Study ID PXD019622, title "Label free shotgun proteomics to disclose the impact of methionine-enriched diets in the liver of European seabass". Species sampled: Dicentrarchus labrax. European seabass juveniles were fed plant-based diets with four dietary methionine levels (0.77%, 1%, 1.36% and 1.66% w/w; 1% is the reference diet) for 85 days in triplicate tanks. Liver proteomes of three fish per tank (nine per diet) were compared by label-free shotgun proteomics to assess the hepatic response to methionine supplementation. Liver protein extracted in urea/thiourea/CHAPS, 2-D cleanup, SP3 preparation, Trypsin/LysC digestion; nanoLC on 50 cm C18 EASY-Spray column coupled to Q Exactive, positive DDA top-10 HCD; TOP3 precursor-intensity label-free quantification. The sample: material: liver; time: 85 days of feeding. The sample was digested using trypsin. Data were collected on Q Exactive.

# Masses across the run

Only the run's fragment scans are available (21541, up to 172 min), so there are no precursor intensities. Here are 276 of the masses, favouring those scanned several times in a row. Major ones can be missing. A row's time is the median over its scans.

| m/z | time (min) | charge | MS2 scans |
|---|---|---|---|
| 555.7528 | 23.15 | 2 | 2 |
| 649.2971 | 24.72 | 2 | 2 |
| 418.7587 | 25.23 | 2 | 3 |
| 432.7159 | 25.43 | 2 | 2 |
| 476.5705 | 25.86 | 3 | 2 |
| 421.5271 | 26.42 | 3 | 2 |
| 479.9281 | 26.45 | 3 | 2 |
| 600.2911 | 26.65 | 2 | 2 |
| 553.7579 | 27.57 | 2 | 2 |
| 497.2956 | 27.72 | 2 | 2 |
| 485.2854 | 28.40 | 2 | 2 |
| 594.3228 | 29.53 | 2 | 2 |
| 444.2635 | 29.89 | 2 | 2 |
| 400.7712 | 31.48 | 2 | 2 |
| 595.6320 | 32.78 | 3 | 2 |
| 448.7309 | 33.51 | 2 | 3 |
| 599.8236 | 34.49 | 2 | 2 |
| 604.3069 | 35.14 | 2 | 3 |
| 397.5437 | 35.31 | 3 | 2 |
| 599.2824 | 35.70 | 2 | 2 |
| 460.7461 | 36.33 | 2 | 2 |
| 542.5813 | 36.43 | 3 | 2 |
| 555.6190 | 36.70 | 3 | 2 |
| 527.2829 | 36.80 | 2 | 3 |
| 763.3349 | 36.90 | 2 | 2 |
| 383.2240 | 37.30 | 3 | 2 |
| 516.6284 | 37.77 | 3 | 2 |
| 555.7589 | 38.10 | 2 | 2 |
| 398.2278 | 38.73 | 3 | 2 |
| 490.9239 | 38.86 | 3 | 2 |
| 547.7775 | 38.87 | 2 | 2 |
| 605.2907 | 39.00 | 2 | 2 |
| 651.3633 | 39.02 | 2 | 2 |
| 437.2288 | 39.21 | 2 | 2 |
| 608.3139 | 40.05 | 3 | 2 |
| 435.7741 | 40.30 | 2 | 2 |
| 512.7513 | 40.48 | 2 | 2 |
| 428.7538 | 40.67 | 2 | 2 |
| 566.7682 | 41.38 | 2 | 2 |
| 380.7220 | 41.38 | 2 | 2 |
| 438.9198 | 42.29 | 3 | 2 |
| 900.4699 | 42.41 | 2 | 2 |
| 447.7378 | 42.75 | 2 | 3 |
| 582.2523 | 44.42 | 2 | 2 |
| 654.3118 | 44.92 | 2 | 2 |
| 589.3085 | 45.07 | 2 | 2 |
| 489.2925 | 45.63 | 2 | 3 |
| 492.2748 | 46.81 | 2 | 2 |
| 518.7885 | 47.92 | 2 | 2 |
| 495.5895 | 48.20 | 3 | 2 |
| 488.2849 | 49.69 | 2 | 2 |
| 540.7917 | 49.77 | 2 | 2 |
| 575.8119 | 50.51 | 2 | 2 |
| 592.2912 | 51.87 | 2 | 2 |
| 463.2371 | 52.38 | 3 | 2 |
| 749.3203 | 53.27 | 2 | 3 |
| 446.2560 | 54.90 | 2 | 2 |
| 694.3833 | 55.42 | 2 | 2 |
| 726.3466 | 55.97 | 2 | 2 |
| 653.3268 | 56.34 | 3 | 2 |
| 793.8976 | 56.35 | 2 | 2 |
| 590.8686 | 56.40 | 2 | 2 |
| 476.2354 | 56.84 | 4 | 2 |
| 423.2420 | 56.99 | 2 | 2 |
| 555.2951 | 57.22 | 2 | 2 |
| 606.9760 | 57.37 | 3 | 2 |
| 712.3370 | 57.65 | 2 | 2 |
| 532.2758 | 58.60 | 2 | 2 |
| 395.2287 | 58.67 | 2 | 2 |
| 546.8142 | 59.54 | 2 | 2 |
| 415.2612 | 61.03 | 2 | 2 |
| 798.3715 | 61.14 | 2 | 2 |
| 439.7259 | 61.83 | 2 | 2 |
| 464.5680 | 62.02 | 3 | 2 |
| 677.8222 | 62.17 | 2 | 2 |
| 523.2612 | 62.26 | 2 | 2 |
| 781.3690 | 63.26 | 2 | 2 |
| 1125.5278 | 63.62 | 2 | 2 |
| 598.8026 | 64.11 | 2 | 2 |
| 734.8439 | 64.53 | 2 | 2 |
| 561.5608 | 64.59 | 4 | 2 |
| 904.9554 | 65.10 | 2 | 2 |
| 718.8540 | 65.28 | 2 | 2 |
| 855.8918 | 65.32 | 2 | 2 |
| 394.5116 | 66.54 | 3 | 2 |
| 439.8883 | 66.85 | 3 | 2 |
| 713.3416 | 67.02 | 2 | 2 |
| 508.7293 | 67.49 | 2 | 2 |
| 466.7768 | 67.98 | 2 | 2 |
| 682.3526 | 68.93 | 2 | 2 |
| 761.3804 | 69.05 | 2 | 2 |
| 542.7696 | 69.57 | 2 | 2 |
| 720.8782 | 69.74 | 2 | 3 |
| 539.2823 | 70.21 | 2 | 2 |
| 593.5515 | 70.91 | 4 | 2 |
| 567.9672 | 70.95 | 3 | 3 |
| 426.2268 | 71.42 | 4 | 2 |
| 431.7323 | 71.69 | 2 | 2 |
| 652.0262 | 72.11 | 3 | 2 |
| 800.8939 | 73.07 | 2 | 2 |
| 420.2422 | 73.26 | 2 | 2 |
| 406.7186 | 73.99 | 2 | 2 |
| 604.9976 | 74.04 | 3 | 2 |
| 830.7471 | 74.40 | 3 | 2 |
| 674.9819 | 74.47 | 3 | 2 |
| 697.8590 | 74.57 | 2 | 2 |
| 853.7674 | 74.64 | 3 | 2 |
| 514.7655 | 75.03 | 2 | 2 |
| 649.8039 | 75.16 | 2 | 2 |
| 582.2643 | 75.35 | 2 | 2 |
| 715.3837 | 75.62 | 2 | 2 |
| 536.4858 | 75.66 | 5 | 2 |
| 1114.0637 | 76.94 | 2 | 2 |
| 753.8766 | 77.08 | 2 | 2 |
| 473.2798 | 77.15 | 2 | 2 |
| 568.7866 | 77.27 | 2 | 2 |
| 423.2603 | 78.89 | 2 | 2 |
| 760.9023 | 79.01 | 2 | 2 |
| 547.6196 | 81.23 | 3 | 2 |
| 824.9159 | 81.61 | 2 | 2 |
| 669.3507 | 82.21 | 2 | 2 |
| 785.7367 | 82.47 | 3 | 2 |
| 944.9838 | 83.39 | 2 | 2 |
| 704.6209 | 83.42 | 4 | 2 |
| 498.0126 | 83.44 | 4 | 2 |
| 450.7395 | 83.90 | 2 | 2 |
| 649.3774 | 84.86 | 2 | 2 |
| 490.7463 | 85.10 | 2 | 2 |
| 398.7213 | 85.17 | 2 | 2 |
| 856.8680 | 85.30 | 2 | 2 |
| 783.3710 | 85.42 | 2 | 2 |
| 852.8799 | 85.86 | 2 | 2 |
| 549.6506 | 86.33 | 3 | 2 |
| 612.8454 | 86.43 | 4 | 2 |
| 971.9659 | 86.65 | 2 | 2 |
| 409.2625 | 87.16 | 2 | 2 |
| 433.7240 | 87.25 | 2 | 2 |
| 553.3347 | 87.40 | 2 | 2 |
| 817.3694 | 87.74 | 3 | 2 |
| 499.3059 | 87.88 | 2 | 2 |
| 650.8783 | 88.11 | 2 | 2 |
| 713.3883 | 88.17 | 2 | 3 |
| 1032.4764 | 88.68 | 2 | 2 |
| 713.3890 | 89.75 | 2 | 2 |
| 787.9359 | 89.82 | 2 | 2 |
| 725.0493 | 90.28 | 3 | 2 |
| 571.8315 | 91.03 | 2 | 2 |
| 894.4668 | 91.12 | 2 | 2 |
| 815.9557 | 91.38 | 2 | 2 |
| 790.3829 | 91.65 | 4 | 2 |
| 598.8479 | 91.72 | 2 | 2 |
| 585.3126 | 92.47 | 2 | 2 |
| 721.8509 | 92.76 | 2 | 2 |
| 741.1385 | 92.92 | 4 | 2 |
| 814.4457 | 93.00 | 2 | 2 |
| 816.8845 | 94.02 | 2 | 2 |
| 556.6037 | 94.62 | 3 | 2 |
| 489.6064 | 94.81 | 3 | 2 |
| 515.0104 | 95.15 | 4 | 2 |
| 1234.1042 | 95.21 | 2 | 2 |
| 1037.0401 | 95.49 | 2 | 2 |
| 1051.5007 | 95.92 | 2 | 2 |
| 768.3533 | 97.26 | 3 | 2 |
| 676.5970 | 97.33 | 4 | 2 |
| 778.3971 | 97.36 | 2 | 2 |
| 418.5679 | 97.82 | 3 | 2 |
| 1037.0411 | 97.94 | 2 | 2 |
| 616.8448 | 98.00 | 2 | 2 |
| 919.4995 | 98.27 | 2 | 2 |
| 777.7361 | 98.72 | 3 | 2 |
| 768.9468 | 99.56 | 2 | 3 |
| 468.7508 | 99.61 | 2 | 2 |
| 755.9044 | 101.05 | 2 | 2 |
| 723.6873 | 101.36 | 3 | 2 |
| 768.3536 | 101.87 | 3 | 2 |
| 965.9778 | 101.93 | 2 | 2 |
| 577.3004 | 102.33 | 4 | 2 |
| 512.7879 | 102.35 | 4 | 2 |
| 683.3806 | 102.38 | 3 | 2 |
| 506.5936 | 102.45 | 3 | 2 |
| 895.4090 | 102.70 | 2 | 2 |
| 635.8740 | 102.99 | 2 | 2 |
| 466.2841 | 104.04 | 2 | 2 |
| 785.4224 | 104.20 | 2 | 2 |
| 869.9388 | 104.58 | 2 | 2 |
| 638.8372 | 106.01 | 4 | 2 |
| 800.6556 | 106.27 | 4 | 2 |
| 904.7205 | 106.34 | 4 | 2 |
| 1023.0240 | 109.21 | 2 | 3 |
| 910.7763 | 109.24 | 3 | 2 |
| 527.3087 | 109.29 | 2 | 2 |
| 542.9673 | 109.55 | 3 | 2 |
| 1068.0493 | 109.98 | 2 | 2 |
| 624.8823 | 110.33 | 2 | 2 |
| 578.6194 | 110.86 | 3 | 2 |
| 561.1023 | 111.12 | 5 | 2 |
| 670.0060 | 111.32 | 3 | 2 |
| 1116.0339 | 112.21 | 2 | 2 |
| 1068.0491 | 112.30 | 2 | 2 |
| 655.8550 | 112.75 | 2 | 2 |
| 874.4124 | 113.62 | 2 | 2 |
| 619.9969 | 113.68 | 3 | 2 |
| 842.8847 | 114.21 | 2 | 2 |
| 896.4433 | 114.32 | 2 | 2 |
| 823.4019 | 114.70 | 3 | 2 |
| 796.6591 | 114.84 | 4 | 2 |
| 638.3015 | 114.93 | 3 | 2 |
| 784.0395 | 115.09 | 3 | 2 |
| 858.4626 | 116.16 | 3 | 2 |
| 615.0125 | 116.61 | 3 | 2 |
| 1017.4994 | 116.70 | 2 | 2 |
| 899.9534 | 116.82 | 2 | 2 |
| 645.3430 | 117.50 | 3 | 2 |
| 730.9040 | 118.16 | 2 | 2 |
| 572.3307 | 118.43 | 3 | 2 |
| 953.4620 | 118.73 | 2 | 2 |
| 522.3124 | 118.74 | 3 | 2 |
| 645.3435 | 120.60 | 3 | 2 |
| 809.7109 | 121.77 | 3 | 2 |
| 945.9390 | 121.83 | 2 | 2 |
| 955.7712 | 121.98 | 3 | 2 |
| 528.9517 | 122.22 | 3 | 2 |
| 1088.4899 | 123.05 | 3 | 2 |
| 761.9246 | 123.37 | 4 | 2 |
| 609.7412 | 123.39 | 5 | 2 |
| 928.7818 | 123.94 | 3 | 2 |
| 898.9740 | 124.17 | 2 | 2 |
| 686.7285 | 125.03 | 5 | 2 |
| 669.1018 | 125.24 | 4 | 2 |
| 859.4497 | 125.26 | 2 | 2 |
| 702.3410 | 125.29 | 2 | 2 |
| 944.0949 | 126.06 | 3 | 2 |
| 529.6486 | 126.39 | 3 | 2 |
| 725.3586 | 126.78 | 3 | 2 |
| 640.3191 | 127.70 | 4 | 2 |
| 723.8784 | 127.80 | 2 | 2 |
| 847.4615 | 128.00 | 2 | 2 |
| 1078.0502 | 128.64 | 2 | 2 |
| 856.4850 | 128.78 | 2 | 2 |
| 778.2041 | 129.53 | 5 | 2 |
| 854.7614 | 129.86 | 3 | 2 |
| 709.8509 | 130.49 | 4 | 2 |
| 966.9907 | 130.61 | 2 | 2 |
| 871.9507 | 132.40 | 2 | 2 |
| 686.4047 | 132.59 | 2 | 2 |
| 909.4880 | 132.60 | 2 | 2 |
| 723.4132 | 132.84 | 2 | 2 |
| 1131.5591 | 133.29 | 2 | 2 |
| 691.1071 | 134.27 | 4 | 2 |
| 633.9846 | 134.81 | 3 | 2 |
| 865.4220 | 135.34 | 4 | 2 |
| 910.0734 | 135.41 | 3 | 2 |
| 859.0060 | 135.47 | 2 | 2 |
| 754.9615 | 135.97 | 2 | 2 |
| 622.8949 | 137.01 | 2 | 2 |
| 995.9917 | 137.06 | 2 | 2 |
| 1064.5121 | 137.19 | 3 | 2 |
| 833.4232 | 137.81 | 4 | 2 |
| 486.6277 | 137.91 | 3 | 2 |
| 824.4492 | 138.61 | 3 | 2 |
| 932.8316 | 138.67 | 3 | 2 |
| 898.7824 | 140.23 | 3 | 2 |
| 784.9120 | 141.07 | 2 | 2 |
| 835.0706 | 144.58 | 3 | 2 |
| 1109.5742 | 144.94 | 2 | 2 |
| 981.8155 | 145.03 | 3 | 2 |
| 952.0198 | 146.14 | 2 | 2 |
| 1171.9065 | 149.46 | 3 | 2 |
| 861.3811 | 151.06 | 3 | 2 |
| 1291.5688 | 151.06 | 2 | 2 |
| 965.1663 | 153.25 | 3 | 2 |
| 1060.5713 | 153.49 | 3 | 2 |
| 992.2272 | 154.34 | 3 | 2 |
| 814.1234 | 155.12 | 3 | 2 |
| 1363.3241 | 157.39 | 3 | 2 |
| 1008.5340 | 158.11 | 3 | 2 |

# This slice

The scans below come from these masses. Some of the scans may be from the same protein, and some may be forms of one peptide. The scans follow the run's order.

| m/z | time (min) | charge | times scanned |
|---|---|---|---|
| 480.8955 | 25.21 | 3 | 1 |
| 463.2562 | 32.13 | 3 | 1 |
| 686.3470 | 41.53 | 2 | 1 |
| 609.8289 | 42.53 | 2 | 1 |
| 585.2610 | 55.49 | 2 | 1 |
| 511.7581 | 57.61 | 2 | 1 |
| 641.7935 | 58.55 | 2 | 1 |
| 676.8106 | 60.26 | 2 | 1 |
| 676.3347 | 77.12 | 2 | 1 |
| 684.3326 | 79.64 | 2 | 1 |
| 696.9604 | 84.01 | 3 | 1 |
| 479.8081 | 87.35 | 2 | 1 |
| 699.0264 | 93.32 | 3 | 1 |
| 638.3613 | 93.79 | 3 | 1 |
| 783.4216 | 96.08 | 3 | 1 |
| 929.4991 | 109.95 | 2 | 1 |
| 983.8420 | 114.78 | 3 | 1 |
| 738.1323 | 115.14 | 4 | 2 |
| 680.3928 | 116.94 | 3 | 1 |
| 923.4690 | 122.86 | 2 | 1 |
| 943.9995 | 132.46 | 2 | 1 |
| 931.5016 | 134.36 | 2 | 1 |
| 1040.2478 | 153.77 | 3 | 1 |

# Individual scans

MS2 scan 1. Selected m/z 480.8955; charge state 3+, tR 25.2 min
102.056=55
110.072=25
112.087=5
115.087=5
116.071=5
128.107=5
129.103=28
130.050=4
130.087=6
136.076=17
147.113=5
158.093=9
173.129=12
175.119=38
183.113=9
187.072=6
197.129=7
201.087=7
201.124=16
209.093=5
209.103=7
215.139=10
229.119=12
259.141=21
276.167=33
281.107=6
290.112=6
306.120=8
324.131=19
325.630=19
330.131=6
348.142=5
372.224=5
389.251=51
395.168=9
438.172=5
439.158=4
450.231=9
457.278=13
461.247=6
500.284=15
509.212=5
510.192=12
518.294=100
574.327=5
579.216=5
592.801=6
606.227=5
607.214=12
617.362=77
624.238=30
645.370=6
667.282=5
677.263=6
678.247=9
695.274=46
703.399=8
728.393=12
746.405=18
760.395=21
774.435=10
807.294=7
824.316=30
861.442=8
Assigned peaks: 175.119 y1 +R | 276.167 y2 +T | 389.251 y3 +I | 518.294 y4 +E | 617.362 y5 +V | 746.405 y6 +E | 187.072 b2 +AD | 324.131 b3 +H | 395.168 b4 +A | 510.192 b5 +D | 624.238 b6 +N | 695.274 b7 +A | 348.142 b7²⁺ | 824.316 b8 +E | 158.093 y1-NH3 | 259.141 y2-NH3 | 372.224 y3-NH3 | 500.284 y4-H2O | 728.393 y6-H2O | 306.120 b3-H2O | 606.227 b6-H2O | 607.214 b6-NH3 | 677.263 b7-H2O | 678.247 b7-NH3 | 807.294 b8-NH3 | 667.282 a7 | 197.129 internal-IT-H2O | 201.087 internal-AE | 209.103 internal-HA | 215.139 internal-IT | 229.119 internal-EV | 438.172 internal-HADN | 439.158 internal-DHAD | 102.056 imm(E) | 110.072 imm(H) | 112.087 imm(R-NH3)
Candidates:
#1 ADHADNAEVEITR (99%)
Another precursor seems to contribute: VTDALNATR (2+, m/z 480.76): 201.124 b2 | 461.247 y4 | 645.370 y6 | 760.395 y7 | 861.442 y8

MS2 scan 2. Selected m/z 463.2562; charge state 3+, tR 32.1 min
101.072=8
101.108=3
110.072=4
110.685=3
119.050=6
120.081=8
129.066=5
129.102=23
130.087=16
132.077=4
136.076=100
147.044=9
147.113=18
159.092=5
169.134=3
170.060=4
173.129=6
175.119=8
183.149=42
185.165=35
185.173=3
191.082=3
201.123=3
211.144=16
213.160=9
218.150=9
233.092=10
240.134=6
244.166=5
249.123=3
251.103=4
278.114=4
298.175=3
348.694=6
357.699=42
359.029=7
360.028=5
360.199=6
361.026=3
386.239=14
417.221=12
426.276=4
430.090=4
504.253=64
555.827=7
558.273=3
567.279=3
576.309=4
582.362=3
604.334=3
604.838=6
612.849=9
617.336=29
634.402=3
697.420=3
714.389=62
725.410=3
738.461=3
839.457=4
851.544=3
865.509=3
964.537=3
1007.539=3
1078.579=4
Assigned peaks: 147.113 y1 +K | 218.150 y2 +A | 386.239 y4 +PA | 582.362 y6 +PV | 738.461 y7 +R | 851.544 y8 +I | 426.276 y8²⁺ | 555.827 y10²⁺ +C(cam)V | 612.849 y11²⁺ +N | 278.114 b2 +YN | 129.102 y1-H2O | 130.087 y1-NH3 | 201.123 y2-NH3 | 604.334 y11-NH3²⁺ | 240.134 internal-PAA | 101.108 imm(K) | 136.076 imm(Y)
Candidates:
#1 YNC(cam)VIRPVPAAK (99%)

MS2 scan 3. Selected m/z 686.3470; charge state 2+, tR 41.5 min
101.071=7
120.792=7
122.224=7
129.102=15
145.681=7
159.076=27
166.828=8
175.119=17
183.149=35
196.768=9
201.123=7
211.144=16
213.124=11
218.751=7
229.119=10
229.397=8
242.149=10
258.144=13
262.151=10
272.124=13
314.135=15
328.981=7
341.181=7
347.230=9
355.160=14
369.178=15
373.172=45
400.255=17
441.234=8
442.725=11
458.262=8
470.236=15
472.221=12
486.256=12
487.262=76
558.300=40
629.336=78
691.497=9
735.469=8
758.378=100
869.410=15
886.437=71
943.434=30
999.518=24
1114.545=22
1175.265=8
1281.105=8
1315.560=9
Assigned peaks: 175.119 y1 +R | 262.151 y2 +S | 487.262 y4 +PQ | 558.300 y5 +A | 629.336 y6 +A | 758.378 y7 +E | 886.437 y8 +Q | 999.518 y9 +L | 1114.545 y10 +D | 159.076 b2 +TG | 258.144 b3 +V | 373.172 b4 +D | 486.256 b5 +L | 470.236 y4-NH3 | 869.410 y8-NH3 | 355.160 b4-H2O | 458.262 a5 | 201.123 internal-DL-CO | 229.119 internal-DL | 242.149 internal-LQ | 272.124 internal-GVD | 369.178 internal-EAAP | 101.071 imm(Q)
Candidates:
#1 TGVDLQEAAPQSR (99%)

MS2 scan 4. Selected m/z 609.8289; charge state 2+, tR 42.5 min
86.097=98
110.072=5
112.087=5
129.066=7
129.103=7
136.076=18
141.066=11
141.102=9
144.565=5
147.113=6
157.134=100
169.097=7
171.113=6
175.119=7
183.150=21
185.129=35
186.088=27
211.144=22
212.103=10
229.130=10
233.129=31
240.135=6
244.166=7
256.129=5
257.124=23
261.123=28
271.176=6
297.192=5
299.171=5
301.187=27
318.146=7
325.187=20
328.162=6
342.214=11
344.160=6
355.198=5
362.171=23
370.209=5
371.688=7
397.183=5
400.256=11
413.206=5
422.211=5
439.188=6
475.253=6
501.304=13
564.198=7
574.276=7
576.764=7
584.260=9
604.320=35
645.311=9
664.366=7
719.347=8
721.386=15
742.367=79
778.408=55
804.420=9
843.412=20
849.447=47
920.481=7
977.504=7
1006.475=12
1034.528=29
Assigned peaks: 147.113 y1 +K | 244.166 y2 +P | 301.187 y3 +G | 400.256 y4 +V | 501.304 y5 +T | 664.366 y6 +Y | 721.386 y7 +G | 778.408 y8 +G | 849.447 y9 +A | 920.481 y10 +A | 977.504 y11 +G | 1034.528 y12 +G | 185.129 b2 +AL | 299.171 b4 +GG | 370.209 b5 +A | 129.103 y1-H2O | 157.134 a2 | 271.176 a4 | 342.214 a5 | 129.066 internal-GA | 171.113 internal-LG | 186.088 internal-GGA | 257.124 internal-GGAA | 355.198 internal-TVGP | 86.097 imm(L/I) | 136.076 imm(Y)
Candidates:
#1 ALGGAAGGYTVGPK (99%)

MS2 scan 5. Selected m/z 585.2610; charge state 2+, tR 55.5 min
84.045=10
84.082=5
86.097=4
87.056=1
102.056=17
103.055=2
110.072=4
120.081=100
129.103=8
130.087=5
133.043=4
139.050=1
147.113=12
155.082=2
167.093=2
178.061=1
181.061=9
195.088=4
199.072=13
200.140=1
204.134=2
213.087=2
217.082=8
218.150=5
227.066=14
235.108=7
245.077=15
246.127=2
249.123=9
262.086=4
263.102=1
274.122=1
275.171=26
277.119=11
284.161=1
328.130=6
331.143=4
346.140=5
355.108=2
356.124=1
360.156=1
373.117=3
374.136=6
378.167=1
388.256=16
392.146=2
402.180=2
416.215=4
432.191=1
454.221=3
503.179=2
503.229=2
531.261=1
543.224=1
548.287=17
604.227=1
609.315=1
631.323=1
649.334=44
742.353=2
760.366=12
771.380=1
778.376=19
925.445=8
Assigned peaks: 147.113 y1 +K | 218.150 y2 +A | 275.171 y3 +G | 388.256 y4 +L | 548.287 y5 +C(cam) | 649.334 y6 +T | 778.376 y7 +E | 925.445 y8 +F | 245.077 b2 +ED | 392.146 b3 +F | 129.103 y1-H2O | 130.087 y1-NH3 | 200.140 y2-H2O | 531.261 y5-NH3 | 631.323 y6-H2O | 760.366 y7-H2O | 454.221 y8-H2O²⁺ | 227.066 b2-H2O | 374.136 b3-H2O | 503.179 b4-H2O | 604.227 b5-H2O | 102.056 a1 | 217.082 a2 | 235.108 internal-DF-CO | 246.127 internal-C(cam)L-CO | 249.123 internal-FE-CO | 262.086 internal-TC(cam) | 263.102 internal-DF | 274.122 internal-C(cam)L | 277.119 internal-FE | 331.143 internal-C(cam)LG | 360.156 internal-FET-H2O | 378.167 internal-FET | 402.180 internal-C(cam)LGA | 432.191 internal-TC(cam)LG | 84.045 imm(E-H2O) | 84.082 imm(K-NH3) | 86.097 imm(L/I) | 120.081 imm(F) | 133.043 imm(C(cam))
Candidates:
#1 EDFETC(cam)LGAK (99%)

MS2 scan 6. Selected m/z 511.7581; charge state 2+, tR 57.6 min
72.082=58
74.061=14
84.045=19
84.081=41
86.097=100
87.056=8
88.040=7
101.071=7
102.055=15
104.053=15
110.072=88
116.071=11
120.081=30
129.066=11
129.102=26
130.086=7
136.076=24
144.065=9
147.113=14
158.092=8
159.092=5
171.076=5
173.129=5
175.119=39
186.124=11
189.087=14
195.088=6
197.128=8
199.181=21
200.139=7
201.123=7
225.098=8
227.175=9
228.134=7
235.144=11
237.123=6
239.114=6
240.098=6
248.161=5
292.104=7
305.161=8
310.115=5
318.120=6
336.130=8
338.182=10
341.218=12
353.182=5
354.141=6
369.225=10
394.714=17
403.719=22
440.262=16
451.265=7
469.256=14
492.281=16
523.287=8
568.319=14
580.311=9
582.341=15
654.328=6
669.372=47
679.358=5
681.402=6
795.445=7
Assigned peaks: 175.119 y1 +R | 469.256 y3 +FF | 582.341 y4 +I | 669.372 y5 +S | 403.719 y6²⁺ +H | 354.141 b3 +DTH | 158.092 y1-NH3 | 305.161 y2-NH3 | 394.714 y6-H2O²⁺ | 336.130 b3-H2O | 88.040 a1 | 189.087 a2 | 173.129 internal-SI-CO | 201.123 internal-SI | 225.098 internal-HS | 239.114 internal-TH | 338.182 internal-HSI | 74.061 imm(T) | 86.097 imm(L/I) | 110.072 imm(H) | 120.081 imm(F)
Candidates:
#1 DTHSIFFR (99%)

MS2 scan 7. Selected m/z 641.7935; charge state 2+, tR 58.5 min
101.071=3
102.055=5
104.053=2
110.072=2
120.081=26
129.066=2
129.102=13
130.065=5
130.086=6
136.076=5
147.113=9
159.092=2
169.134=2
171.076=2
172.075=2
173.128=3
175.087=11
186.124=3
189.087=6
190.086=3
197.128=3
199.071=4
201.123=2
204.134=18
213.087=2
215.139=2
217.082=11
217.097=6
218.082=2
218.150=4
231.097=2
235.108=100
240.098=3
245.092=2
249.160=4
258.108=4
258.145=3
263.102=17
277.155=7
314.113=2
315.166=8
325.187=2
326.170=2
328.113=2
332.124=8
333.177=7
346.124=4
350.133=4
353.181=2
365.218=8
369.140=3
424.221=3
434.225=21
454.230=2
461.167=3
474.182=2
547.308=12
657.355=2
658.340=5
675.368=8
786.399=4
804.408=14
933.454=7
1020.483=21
Assigned peaks: 147.113 y1 +K | 204.134 y2 +G | 333.177 y3 +E | 434.225 y4 +T | 547.308 y5 +L | 675.368 y6 +Q | 804.408 y7 +E | 933.454 y8 +E | 1020.483 y9 +S | 263.102 b2 +DF | 350.133 b3 +S | 129.102 y1-H2O | 130.086 y1-NH3 | 186.124 y2-H2O | 315.166 y3-H2O | 657.355 y6-H2O | 658.340 y6-NH3 | 786.399 y7-H2O | 245.092 b2-H2O | 332.124 b3-H2O | 461.167 b4-H2O | 235.108 a2 | 189.087 internal-SE-CO | 197.128 internal-LT-H2O | 199.071 internal-SE-H2O | 213.087 internal-TE-H2O | 215.139 internal-LT | 217.082 internal-SE | 231.097 internal-TE | 240.098 internal-EQ-H2O | 258.108 internal-EQ | 328.113 internal-SEE-H2O | 346.124 internal-SEE | 474.182 internal-SEEQ | 101.071 imm(Q) | 102.055 imm(E) | 120.081 imm(F)
Candidates:
#1 DFSEEQLTEGK (99%)

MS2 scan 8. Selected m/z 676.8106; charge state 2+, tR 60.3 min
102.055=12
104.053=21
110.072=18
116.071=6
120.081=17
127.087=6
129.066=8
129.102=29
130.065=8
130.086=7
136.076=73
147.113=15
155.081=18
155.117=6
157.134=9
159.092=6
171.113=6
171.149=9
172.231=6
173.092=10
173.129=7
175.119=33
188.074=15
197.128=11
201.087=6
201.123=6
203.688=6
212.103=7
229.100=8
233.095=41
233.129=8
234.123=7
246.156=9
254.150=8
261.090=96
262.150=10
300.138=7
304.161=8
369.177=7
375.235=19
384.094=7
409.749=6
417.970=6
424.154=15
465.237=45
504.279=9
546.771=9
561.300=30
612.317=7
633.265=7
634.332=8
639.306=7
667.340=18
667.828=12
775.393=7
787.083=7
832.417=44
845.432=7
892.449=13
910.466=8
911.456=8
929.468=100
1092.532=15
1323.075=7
Assigned peaks: 175.119 y1 +R | 375.235 y3 +TV | 561.300 y5 +AD | 775.393 y7 +VD | 832.417 y8 +G | 929.468 y9 +P | 465.237 y9²⁺ | 1092.532 y10 +Y | 546.771 y10²⁺ | 261.090 b2 +ME | 424.154 b3 +Y | 911.456 y9-H2O | 233.095 a2 | 127.087 internal-PG-CO | 155.081 internal-PG | 173.129 internal-TV-CO | 201.123 internal-TV | 254.150 internal-PGV | 369.177 internal-PGVD | 102.055 imm(E) | 104.053 imm(M) | 136.076 imm(Y)
Candidates:
#1 MEYPGVDADTVR (99%)

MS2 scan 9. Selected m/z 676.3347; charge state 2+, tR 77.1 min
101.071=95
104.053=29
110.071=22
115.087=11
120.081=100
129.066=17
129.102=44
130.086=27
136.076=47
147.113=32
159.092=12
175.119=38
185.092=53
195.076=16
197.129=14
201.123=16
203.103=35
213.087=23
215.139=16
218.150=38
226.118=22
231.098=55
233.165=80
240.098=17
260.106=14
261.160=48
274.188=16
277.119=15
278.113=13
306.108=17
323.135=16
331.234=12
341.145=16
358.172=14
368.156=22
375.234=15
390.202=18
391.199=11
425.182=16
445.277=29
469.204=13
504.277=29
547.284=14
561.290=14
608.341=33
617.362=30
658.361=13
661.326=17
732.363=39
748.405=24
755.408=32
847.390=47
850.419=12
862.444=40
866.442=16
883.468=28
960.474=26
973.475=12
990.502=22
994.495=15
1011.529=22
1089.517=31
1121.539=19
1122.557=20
Assigned peaks: 147.113 y1 +K | 218.150 y2 +A | 331.234 y3 +L | 445.277 y4 +N | 608.341 y5 +Y | 755.408 y6 +F | 883.468 y7 +Q | 1011.529 y8 +Q | 213.087 b2 +DP | 341.145 b3 +Q | 469.204 b4 +Q | 129.102 y1-H2O | 130.086 y1-NH3 | 201.123 y2-NH3 | 866.442 y7-NH3 | 994.495 y8-NH3 | 1122.557 y9-NH3 | 195.076 b2-H2O | 323.135 b3-H2O | 185.092 a2 | 391.199 internal-YNL | 425.182 internal-FYN | 101.071 imm(Q) | 120.081 imm(F) | 136.076 imm(Y)
Candidates:
#1 DPQQQFYNLAK (99%)

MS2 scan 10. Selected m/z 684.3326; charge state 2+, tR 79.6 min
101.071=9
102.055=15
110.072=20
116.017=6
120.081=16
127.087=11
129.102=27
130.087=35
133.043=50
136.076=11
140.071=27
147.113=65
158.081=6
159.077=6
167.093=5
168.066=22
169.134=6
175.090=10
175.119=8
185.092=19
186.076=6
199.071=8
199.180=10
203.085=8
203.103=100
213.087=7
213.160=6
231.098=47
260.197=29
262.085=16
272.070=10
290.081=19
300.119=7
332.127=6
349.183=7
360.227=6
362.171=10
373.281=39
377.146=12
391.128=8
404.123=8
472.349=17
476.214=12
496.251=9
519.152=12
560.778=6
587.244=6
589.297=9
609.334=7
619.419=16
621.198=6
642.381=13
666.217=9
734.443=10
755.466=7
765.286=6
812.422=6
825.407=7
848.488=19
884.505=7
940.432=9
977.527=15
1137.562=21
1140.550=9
Assigned peaks: -
Candidates: none found

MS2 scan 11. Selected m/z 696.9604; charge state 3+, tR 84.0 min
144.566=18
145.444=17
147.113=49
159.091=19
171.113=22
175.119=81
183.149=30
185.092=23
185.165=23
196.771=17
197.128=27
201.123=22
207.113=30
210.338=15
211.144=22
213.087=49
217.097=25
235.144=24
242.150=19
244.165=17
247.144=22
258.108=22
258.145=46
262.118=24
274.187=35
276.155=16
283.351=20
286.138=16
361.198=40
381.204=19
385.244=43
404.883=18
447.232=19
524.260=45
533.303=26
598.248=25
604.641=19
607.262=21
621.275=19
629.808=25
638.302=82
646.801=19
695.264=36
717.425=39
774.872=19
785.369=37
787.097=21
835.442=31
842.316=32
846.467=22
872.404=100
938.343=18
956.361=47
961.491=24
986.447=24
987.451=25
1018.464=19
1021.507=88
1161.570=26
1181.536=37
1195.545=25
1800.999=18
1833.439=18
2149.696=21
Assigned peaks: 175.119 y1 +R | 361.198 y2 +W | 524.260 y3 +Y | 638.302 y4 +N | 785.369 y5 +F | 872.404 y6 +S | 986.447 y7 +N | 598.248 b5 | 842.316 b7 +DE | 956.361 b8 +N | 621.275 y4-NH3 | 213.087 b2-H2O | 695.264 b6-H2O | 938.343 b8-H2O | 159.091 imm(W) | 987.451 y7 isotope
Candidates:
#1 ETEHTDENFNSFNYWR (99%)

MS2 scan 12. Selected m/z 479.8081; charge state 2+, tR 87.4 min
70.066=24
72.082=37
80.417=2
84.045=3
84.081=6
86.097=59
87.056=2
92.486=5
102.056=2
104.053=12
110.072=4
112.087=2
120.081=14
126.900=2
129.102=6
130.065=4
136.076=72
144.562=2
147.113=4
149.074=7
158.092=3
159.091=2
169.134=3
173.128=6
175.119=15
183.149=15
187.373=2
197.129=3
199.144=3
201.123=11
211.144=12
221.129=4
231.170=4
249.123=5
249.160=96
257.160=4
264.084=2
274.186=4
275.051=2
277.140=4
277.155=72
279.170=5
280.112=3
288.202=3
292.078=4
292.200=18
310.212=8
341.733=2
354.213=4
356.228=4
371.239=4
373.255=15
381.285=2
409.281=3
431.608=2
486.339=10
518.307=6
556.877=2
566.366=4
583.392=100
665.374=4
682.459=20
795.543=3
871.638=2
Assigned peaks: 175.119 y1 +R | 274.186 y2 +V | 373.255 y3 +V | 486.339 y4 +I | 583.392 y5 +P | 292.200 y5²⁺ | 682.459 y6 +V | 341.733 y6²⁺ | 795.543 y7 +L | 277.155 b2 +YL | 158.092 y1-NH3 | 257.160 y2-NH3 | 356.228 y3-NH3 | 566.366 y5-NH3 | 249.160 a2 | 169.134 internal-VP-CO | 183.149 internal-PI-CO | 197.129 internal-VP | 199.144 internal-VV | 211.144 internal-PI | 310.212 internal-LVP | 409.281 internal-VPIV | 70.066 imm(P) | 72.082 imm(V) | 86.097 imm(L/I) | 112.087 imm(R-NH3) | 136.076 imm(Y)
Candidates:
#1 YLVPIVVR (99%)

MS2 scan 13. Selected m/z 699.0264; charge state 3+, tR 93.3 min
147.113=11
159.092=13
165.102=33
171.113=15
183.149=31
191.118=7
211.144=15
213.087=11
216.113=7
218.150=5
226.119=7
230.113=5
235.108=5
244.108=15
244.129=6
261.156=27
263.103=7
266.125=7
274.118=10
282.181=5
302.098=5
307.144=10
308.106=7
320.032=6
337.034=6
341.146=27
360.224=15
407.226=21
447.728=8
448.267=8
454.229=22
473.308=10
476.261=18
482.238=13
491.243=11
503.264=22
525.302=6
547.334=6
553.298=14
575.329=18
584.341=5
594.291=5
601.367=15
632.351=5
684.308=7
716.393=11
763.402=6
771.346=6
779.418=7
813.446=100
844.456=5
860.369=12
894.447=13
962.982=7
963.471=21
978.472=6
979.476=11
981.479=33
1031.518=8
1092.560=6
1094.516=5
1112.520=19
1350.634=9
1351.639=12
Assigned peaks: 147.113 y1 +K | 261.156 y2 +N | 360.224 y3 +V | 473.308 y4 +L | 601.367 y5 +Q | 716.393 y6 +D | 813.446 y7 +P | 407.226 y7²⁺ | 1031.518 y9 +SM | 1350.634 y12 +GFD | 962.982 y18²⁺ | 171.113 b2 +AV | 244.129 y2-NH3 | 584.341 y5-NH3 | 266.125 internal-AGH | 282.181 internal-PLA | 341.146 internal-PDQ | 454.229 internal-PDQL | 476.261 internal-PLAGH | 553.298 internal-PDQLV | 575.329 internal-PLAGHV | 1351.639 y12 isotope
Candidates:
#1 AVPLAGHVGFDSMPDQLVNK (99%)

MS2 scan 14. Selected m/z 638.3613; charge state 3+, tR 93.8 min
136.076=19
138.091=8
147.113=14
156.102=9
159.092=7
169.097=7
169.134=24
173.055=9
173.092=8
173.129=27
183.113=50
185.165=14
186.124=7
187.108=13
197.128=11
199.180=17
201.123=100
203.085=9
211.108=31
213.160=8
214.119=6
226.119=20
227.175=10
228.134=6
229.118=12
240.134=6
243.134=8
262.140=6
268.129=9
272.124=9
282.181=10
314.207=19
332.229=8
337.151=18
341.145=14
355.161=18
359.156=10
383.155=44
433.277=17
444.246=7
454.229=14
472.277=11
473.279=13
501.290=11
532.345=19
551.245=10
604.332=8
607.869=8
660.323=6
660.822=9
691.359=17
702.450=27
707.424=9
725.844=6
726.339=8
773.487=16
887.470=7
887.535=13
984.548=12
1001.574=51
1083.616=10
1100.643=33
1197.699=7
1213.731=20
Assigned peaks: 147.113 y1 +K | 332.229 y3 +GK | 433.277 y4 +T | 532.345 y5 +V | 702.450 y7 +GI | 773.487 y8 +A | 887.535 y9 +N | 1001.574 y10 +N | 501.290 y10²⁺ | 1100.643 y11 +V | 1213.731 y12 +L | 707.424 y14²⁺ +SI | 229.118 b2 +EV | 984.548 y10-NH3 | 1083.616 y11-NH3 | 211.108 b2-H2O | 268.129 b3-H2O | 383.155 b4-H2O | 201.123 a2 | 169.097 internal-VS-H2O | 173.055 internal-GD | 185.165 internal-LV-CO | 186.124 internal-GK | 187.108 internal-VS | 199.180 internal-IL-CO | 213.160 internal-LV | 214.119 internal-VN | 227.175 internal-IL | 272.124 internal-VGD | 314.207 internal-SIL | 359.156 internal-GDVS
Candidates:
#1 EVGDVSILVNNAGIVTGKK (99%)

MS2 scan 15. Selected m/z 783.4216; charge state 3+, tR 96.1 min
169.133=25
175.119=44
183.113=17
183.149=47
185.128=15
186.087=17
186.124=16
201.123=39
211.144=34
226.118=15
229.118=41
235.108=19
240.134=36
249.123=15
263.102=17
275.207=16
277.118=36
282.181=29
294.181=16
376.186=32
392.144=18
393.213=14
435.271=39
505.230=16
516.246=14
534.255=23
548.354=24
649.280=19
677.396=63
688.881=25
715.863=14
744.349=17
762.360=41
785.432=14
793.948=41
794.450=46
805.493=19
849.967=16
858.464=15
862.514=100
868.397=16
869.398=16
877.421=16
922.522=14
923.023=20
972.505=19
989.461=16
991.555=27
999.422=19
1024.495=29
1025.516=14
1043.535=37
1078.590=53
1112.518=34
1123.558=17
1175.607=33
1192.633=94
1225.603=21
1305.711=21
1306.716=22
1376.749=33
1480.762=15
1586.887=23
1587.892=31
Assigned peaks: 175.119 y1 +R | 435.271 y3 +FL | 548.354 y4 +I | 677.396 y5 +E | 805.493 y6 +K | 862.514 y7 +G | 991.555 y8 +E | 1078.590 y9 +S | 1192.633 y10 +N | 1305.711 y11 +I | 1376.749 y12 +A | 688.881 y12²⁺ | 1586.887 y14 +PI | 793.948 y14²⁺ | 858.464 y15²⁺ +E | 922.522 y16²⁺ +K | 229.118 b2 +ID | 376.186 b3 +F | 505.230 b4 +E | 762.360 b6 +KE | 972.505 b8 +PI | 1043.535 b9 +A | 1175.607 y10-NH3 | 785.432 y14-NH3²⁺ | 744.349 b6-H2O | 201.123 a2 | 183.149 internal-PI-CO | 185.128 internal-IA | 186.124 internal-GK | 211.144 internal-PI | 235.108 internal-DF-CO | 249.123 internal-FE-CO | 263.102 internal-DF | 277.118 internal-FE | 282.181 internal-PIA | 392.144 internal-DFE | 534.255 internal-FEKE | 794.450 y14²⁺ isotope | 923.023 y16²⁺ isotope | 1306.716 y11 isotope | 1587.892 y14 isotope
Candidates:
#1 IDFEKEPIAINSEGKEIFLR (99%)

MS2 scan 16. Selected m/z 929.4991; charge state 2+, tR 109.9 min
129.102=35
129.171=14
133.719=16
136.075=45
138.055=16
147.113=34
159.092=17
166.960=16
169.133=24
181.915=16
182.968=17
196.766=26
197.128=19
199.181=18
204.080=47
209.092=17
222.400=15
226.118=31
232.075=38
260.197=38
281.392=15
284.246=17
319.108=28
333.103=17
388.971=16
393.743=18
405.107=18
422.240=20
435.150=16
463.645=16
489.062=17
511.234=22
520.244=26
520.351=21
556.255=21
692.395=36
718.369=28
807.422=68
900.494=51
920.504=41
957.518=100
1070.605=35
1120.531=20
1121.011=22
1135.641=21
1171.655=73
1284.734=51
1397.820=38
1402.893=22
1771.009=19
Assigned peaks: 147.113 y1 +K | 260.197 y2 +L | 900.494 y8 | 957.518 y9 +G | 1070.605 y10 +L | 1171.655 y11 +T | 1284.734 y12 +I | 1397.820 y13 +I | 129.102 y1-H2O | 556.255 b6-H2O | 920.504 precursor-H2O²⁺
Candidates:
#1 GC(cam)GSVIITLGPQGC(cam)VVLK (90%)
Another precursor seems to contribute: C(cam)ASC(cam)DETLIDGDFIIK (2+, m/z 928.93): 232.075 b2 | 319.108 b3 | 520.351 y4 | 692.395 y6 | 807.422 y7

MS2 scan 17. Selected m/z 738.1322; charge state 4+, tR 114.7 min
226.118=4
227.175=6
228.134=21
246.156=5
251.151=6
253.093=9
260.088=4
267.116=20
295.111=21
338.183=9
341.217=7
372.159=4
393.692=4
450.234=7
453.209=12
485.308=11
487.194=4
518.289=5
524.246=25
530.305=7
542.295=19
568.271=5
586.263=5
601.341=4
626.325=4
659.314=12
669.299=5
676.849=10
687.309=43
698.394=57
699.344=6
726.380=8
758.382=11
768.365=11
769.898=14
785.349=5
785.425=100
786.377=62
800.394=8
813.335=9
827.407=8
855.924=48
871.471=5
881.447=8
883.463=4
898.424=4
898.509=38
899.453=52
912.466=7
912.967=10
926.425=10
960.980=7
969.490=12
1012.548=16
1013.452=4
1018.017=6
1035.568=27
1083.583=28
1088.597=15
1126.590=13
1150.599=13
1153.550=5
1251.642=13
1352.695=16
Assigned peaks: 246.156 y2 +AR | 530.305 y5 +GNI | 601.341 y6 +A | 698.394 y7 +P | 785.425 y8 +S | 898.509 y9 +I | 1035.568 y10 +H | 518.289 y10²⁺ | 1150.599 y11 +D | 1251.642 y12 +T | 626.325 y12²⁺ | 1352.695 y13 +T | 676.849 y13²⁺ | 726.380 y14²⁺ +V | 769.898 y15²⁺ +S | 827.407 y16²⁺ +D | 855.924 y17²⁺ +G | 912.466 y18²⁺ +L | 969.490 y19²⁺ +N | 338.183 b3 +SIH | 453.209 b4 +D | 524.246 b5 +A | 687.309 b6 +Y | 786.377 b7 +V | 393.692 b7²⁺ | 899.453 b8 +L | 450.234 b8²⁺ | 1012.548 b9 +L | 1126.590 b10 +N | 960.980 y19-NH3²⁺ | 669.299 b6-H2O | 768.365 b7-H2O | 881.447 b8-H2O | 659.314 a6 | 758.382 a7 | 871.471 a8 | 226.118 internal-PAG | 227.175 internal-LL | 228.134 internal-LN | 251.151 internal-IH | 253.093 internal-HD | 260.088 internal-GDS | 341.217 internal-LLN | 487.194 internal-HDAY | 912.967 y18²⁺ isotope
Candidates:
#1 SIHDAYVLLNLGDSVTTDHISPAGNIAR (99%)

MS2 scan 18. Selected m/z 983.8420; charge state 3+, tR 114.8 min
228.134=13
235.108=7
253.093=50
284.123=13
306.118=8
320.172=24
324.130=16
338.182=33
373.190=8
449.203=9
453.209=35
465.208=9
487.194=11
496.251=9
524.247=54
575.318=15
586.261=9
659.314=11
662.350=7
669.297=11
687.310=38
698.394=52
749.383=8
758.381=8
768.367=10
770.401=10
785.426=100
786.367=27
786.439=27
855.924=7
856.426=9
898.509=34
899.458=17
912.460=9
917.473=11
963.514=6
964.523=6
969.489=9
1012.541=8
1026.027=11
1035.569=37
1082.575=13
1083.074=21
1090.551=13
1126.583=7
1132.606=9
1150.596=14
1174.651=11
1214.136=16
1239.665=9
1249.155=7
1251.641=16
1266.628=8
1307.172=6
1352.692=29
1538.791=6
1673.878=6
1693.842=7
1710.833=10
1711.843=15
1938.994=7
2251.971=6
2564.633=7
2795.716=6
Same neutral mass as scan 17, at another charge and at about the same time. Recurring here: that scan's y9, y10, y11, y12, y13, y17²⁺, y18²⁺ and y19²⁺.
Assigned peaks: 698.394 y7 | 785.426 y8 +S | 898.509 y9 +I | 1035.569 y10 +H | 1150.596 y11 +D | 1251.641 y12 +T | 1352.692 y13 +T | 1538.791 y15 +SV | 1710.833 y17 +GD | 855.924 y17²⁺ | 912.460 y18²⁺ +L | 969.489 y19²⁺ +N | 1026.027 y20²⁺ +L | 1082.575 y21²⁺ +L | 1249.155 y24²⁺ +AYV | 338.182 b3 +SIH | 453.209 b4 +D | 524.247 b5 +A | 687.310 b6 +Y | 899.458 b8 +VL | 1012.541 b9 +L | 1126.583 b10 +N | 1239.665 b11 +L | 320.172 b3-H2O | 669.297 b6-H2O | 768.367 b7-H2O | 496.251 a5 | 659.314 a6 | 228.134 internal-LN | 235.108 internal-AY | 253.093 internal-HD | 324.130 internal-HDA | 449.203 internal-DAYV | 487.194 internal-HDAY | 856.426 y17²⁺ isotope | 1083.074 y21²⁺ isotope | 1711.843 y17 isotope
Candidates:
#1 SIHDAYVLLNLGDSVTTDHISPAGNIAR (99%)

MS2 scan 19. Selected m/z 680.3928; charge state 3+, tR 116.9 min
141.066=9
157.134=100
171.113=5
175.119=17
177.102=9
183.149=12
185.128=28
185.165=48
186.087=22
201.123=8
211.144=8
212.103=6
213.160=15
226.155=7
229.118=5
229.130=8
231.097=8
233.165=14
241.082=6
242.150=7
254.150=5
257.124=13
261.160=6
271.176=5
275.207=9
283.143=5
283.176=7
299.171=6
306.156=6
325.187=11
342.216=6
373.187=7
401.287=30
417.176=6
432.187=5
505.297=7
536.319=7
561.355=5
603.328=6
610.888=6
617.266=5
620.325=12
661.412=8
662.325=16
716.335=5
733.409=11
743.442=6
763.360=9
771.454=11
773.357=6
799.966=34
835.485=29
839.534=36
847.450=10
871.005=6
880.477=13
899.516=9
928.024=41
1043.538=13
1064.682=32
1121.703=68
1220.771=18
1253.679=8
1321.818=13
Compared with scan 4, the neutral mass is about 820.51 Da heavier. The peaks in common include scan 4's b2 and b4. Shifted by that mass: that scan's y2 to 1064.682 (y9 here), y3 to 1121.703 (y10 here), y4 to 1220.771 (y11 here), y5 to 1321.818 (y12 here).
Assigned peaks: 175.119 y1 +R | 401.287 y3 +LL | 839.534 y7 | 1064.682 y9 +PK | 1121.703 y10 +G | 561.355 y10²⁺ | 1220.771 y11 +V | 610.888 y11²⁺ | 1321.818 y12 +T | 661.412 y12²⁺ | 771.454 y14²⁺ +GY | 799.966 y15²⁺ +G | 835.485 y16²⁺ +A | 871.005 y17²⁺ +A | 899.516 y18²⁺ +G | 928.024 y19²⁺ +G | 185.128 b2 +AL | 242.150 b3 +G | 299.171 b4 +G | 271.176 y2-NH3 | 157.134 a2 | 171.113 internal-LG | 183.149 internal-PL-CO | 186.087 internal-GGA | 201.123 internal-TV | 211.144 internal-PL | 226.155 internal-PK | 229.118 internal-ID | 254.150 internal-VGP | 257.124 internal-GGAA | 283.176 internal-GPK
Candidates:
#1 ALGGAAGGYTVGPKPLIDLLR (99%)

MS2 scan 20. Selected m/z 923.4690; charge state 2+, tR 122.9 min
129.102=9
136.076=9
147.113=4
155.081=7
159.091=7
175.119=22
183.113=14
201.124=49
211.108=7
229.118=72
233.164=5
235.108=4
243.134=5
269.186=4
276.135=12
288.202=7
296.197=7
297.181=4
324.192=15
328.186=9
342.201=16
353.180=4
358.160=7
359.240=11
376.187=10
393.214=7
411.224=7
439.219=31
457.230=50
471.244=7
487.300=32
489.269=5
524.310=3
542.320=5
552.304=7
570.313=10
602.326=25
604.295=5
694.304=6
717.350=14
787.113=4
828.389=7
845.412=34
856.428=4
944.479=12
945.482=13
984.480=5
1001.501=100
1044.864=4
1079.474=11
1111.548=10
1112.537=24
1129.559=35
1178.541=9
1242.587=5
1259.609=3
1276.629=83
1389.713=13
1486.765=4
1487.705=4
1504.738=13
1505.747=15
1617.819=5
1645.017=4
Assigned peaks: 175.119 y1 +R | 288.202 y2 +L | 359.240 y3 +A | 487.300 y4 +Q | 602.326 y5 +D | 717.350 y6 +D | 845.412 y7 +Q | 944.479 y8 +V | 1001.501 y9 +G | 1129.559 y10 +Q | 1276.629 y11 +F | 1389.713 y12 +I | 1504.738 y13 +D | 1617.819 y14 +I | 229.118 b2 +EV | 342.201 b3 +I | 457.230 b4 +D | 570.313 b5 +I | 1487.705 b13 | 828.389 y7-NH3 | 984.480 y9-NH3 | 1111.548 y10-H2O | 1112.537 y10-NH3 | 1259.609 y11-NH3 | 211.108 b2-H2O | 324.192 b3-H2O | 439.219 b4-H2O | 552.304 b5-H2O | 201.124 a2 | 542.320 a5 | 276.135 internal-FQ | 328.186 internal-VID | 376.187 internal-DIF | 489.269 internal-IDIF | 945.482 y8 isotope | 1505.747 y13 isotope
Candidates:
#1 EVIDIFQGVQDDQALR (99%)

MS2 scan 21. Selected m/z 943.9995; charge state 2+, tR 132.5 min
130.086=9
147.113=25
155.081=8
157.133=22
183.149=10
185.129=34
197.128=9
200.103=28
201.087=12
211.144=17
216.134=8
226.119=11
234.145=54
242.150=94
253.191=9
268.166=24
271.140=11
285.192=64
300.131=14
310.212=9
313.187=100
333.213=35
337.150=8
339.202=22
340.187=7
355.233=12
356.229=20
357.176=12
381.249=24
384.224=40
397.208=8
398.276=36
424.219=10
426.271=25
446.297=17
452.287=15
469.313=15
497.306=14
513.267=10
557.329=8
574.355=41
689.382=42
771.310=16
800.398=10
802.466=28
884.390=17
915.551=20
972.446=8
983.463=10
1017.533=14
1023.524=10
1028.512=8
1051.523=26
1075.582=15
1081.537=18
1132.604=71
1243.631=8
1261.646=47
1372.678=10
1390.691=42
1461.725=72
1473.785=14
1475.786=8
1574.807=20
Assigned peaks: 147.113 y1 +K | 234.145 y2 +S | 333.213 y3 +V | 446.297 y4 +I | 574.355 y5 +Q | 689.382 y6 +D | 802.466 y7 +L | 915.551 y8 +L | 1075.582 y9 +C(cam) | 1132.604 y10 +G | 1261.646 y11 +E | 1390.691 y12 +E | 1461.725 y13 +A | 1574.807 y14 +L | 185.129 b2 +LA | 242.150 b3 +G | 313.187 b4 +A | 426.271 b5 +L | 497.306 b6 +A | 972.446 b10 | 130.086 y1-NH3 | 216.134 y2-H2O | 557.329 y5-NH3 | 1243.631 y11-H2O | 1372.678 y12-H2O | 157.133 a2 | 285.192 a4 | 398.276 a5 | 469.313 a6 | 200.103 internal-AGA | 201.087 internal-AE | 357.176 internal-LDQ
Candidates:
#1 LAGALAEEGC(cam)LLDQIVSK (75%)

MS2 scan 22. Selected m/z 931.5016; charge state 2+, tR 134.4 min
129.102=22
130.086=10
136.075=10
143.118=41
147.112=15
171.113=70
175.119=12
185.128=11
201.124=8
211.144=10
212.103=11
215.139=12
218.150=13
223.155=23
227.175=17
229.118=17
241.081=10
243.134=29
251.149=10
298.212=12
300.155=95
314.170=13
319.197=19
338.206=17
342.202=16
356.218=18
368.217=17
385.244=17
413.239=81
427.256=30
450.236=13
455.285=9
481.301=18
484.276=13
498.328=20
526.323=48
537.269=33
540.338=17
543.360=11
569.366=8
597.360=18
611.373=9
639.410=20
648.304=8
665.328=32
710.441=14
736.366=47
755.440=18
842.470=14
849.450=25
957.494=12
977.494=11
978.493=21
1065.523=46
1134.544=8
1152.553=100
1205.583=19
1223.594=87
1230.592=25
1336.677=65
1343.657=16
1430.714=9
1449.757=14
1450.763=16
Assigned peaks: 147.112 y1 +K | 218.150 y2 +A | 319.197 y3 +T | 450.236 y4 +M | 537.269 y5 +S | 665.328 y6 +Q | 736.366 y7 +A | 849.450 y8 +I | 978.493 y9 +E | 1065.523 y10 +S | 1152.553 y11 +S | 1223.594 y12 +A | 1336.677 y13 +L | 1449.757 y14 +L | 171.113 b2 +AV | 300.155 b3 +E | 413.239 b4 +L | 526.323 b5 +L | 639.410 b6 +L | 710.441 b7 +A | 129.102 y1-H2O | 130.086 y1-NH3 | 201.124 y2-NH3 | 648.304 y6-NH3 | 1134.544 y11-H2O | 1205.583 y12-H2O | 143.118 a2 | 385.244 a4 | 498.328 a5 | 185.128 internal-LA | 215.139 internal-EL-CO | 227.175 internal-LL | 229.118 internal-VE | 243.134 internal-EL | 298.212 internal-LLA | 314.170 internal-EIA | 338.206 internal-ELL-H2O | 342.202 internal-VEL | 356.218 internal-ELL | 455.285 internal-VELL | 1450.763 y14 isotope
Candidates:
#1 AVELLLASSEIAQSMTAK (99%)

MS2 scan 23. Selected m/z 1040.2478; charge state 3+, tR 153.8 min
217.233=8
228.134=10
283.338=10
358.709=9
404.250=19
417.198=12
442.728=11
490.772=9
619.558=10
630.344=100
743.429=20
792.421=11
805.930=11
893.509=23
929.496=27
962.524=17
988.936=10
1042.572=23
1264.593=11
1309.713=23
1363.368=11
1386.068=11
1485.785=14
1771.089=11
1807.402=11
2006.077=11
Assigned peaks: 404.250 y4 | 630.344 y6 +PE | 743.429 y7 +L | 929.496 y9 +DA | 1042.572 y10 +I | 792.421 y15²⁺ | 893.509 b9 | 1309.713 b13 | 962.524 b10-H2O | 228.134 internal-NL | 417.198 internal-SLTD
Candidates:
#1 LPENLGGLVSLTDLLVSQNLIDALPESIGK (90%)

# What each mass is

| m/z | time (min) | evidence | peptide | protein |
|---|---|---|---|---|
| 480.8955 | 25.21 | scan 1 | ADHADNAEVEITR | cAMP-dependent protein kinase type II-alpha regulatory subunit (A0A8P4KDA0) |
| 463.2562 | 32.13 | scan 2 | YNC(cam)VIRPVPAAK | Cystatin fetuin-B-type domain-containing protein (A0A8P4G3X5) |
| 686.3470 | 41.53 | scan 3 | TGVDLQEAAPQSR | RAB5C |
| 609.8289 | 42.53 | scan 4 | ALGGAAGGYTVGPK | gcat |
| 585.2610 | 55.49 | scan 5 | EDFETC(cam)LGAK | Cytoplasmic aconitate hydratase (A0A8C4E7S4) |
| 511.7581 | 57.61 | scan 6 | DTHSIFFR | Dolichyl-diphosphooligosaccharide--protein glycosyltransferase 48 kDa subunit (A0A8C4GMC9) |
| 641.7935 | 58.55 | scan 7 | DFSEEQLTEGK | Transgelin (A0A8C4NZ18) |
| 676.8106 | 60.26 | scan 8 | MEYPGVDADTVR | rdh8a |
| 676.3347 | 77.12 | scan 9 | DPQQQFYNLAK | Cytoplasmic aconitate hydratase (A0A8C4E7S4) |
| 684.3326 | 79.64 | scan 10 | unknown | - |
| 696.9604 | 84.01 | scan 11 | ETEHTDENFNSFNYWR | PPP4R1L |
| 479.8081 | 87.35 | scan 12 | YLVPIVVR | PPP4R1L |
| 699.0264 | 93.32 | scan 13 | AVPLAGHVGFDSMPDQLVNK | septin6 |
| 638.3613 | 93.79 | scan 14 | EVGDVSILVNNAGIVTGKK | Epidermal retinal dehydrogenase 2 (A0A8P4K722) |
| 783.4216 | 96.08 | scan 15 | IDFEKEPIAINSEGKEIFLR | Cytoplasmic aconitate hydratase (A0A8C4E7S4) |
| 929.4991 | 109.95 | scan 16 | GC(cam)GSVIITLGPQGC(cam)VVLK | RBKS |
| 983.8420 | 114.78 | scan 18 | SIHDAYVLLNLGDSVTTDHISPAGNIAR | Cytoplasmic aconitate hydratase (A0A8C4E7S4) |
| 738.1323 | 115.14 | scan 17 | SIHDAYVLLNLGDSVTTDHISPAGNIAR | Cytoplasmic aconitate hydratase (A0A8C4E7S4) |
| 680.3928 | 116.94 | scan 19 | ALGGAAGGYTVGPKPLIDLLR | gcat |
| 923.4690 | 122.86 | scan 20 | EVIDIFQGVQDDQALR | SUCLG2 |
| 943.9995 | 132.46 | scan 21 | LAGALAEEGC(cam)LLDQIVSK (uncertain) | - |
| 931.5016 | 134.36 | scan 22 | AVELLLASSEIAQSMTAK | gcat |
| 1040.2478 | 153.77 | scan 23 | LPENLGGLVSLTDLLVSQNLIDALPESIGK | Leucine rich repeat containing 1 (A0A8C4IBK8) |

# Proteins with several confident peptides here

- Scans 4, 19 and 22: 3 peptides of 2-amino-3-ketobutyrate coenzyme A ligase, mitochondrial (gcat, A0A8P4GJ67). These scans cover residues 274-294 and 317-334 of its 427 residues.
- Scans 5, 9, 15, 17 and 18: 4 peptides of Cytoplasmic aconitate hydratase (A0A8C4E7S4). These scans cover residues 20-30, 403-412, 584-603 and 677-704 of its 906 residues.
- Scans 11 and 12: 2 peptides of Serine/threonine-protein phosphatase 4 regulatory subunit 1-like (PPP4R1L, E6ZF25). These scans cover residues 142-149 and 456-471 of its 1002 residues.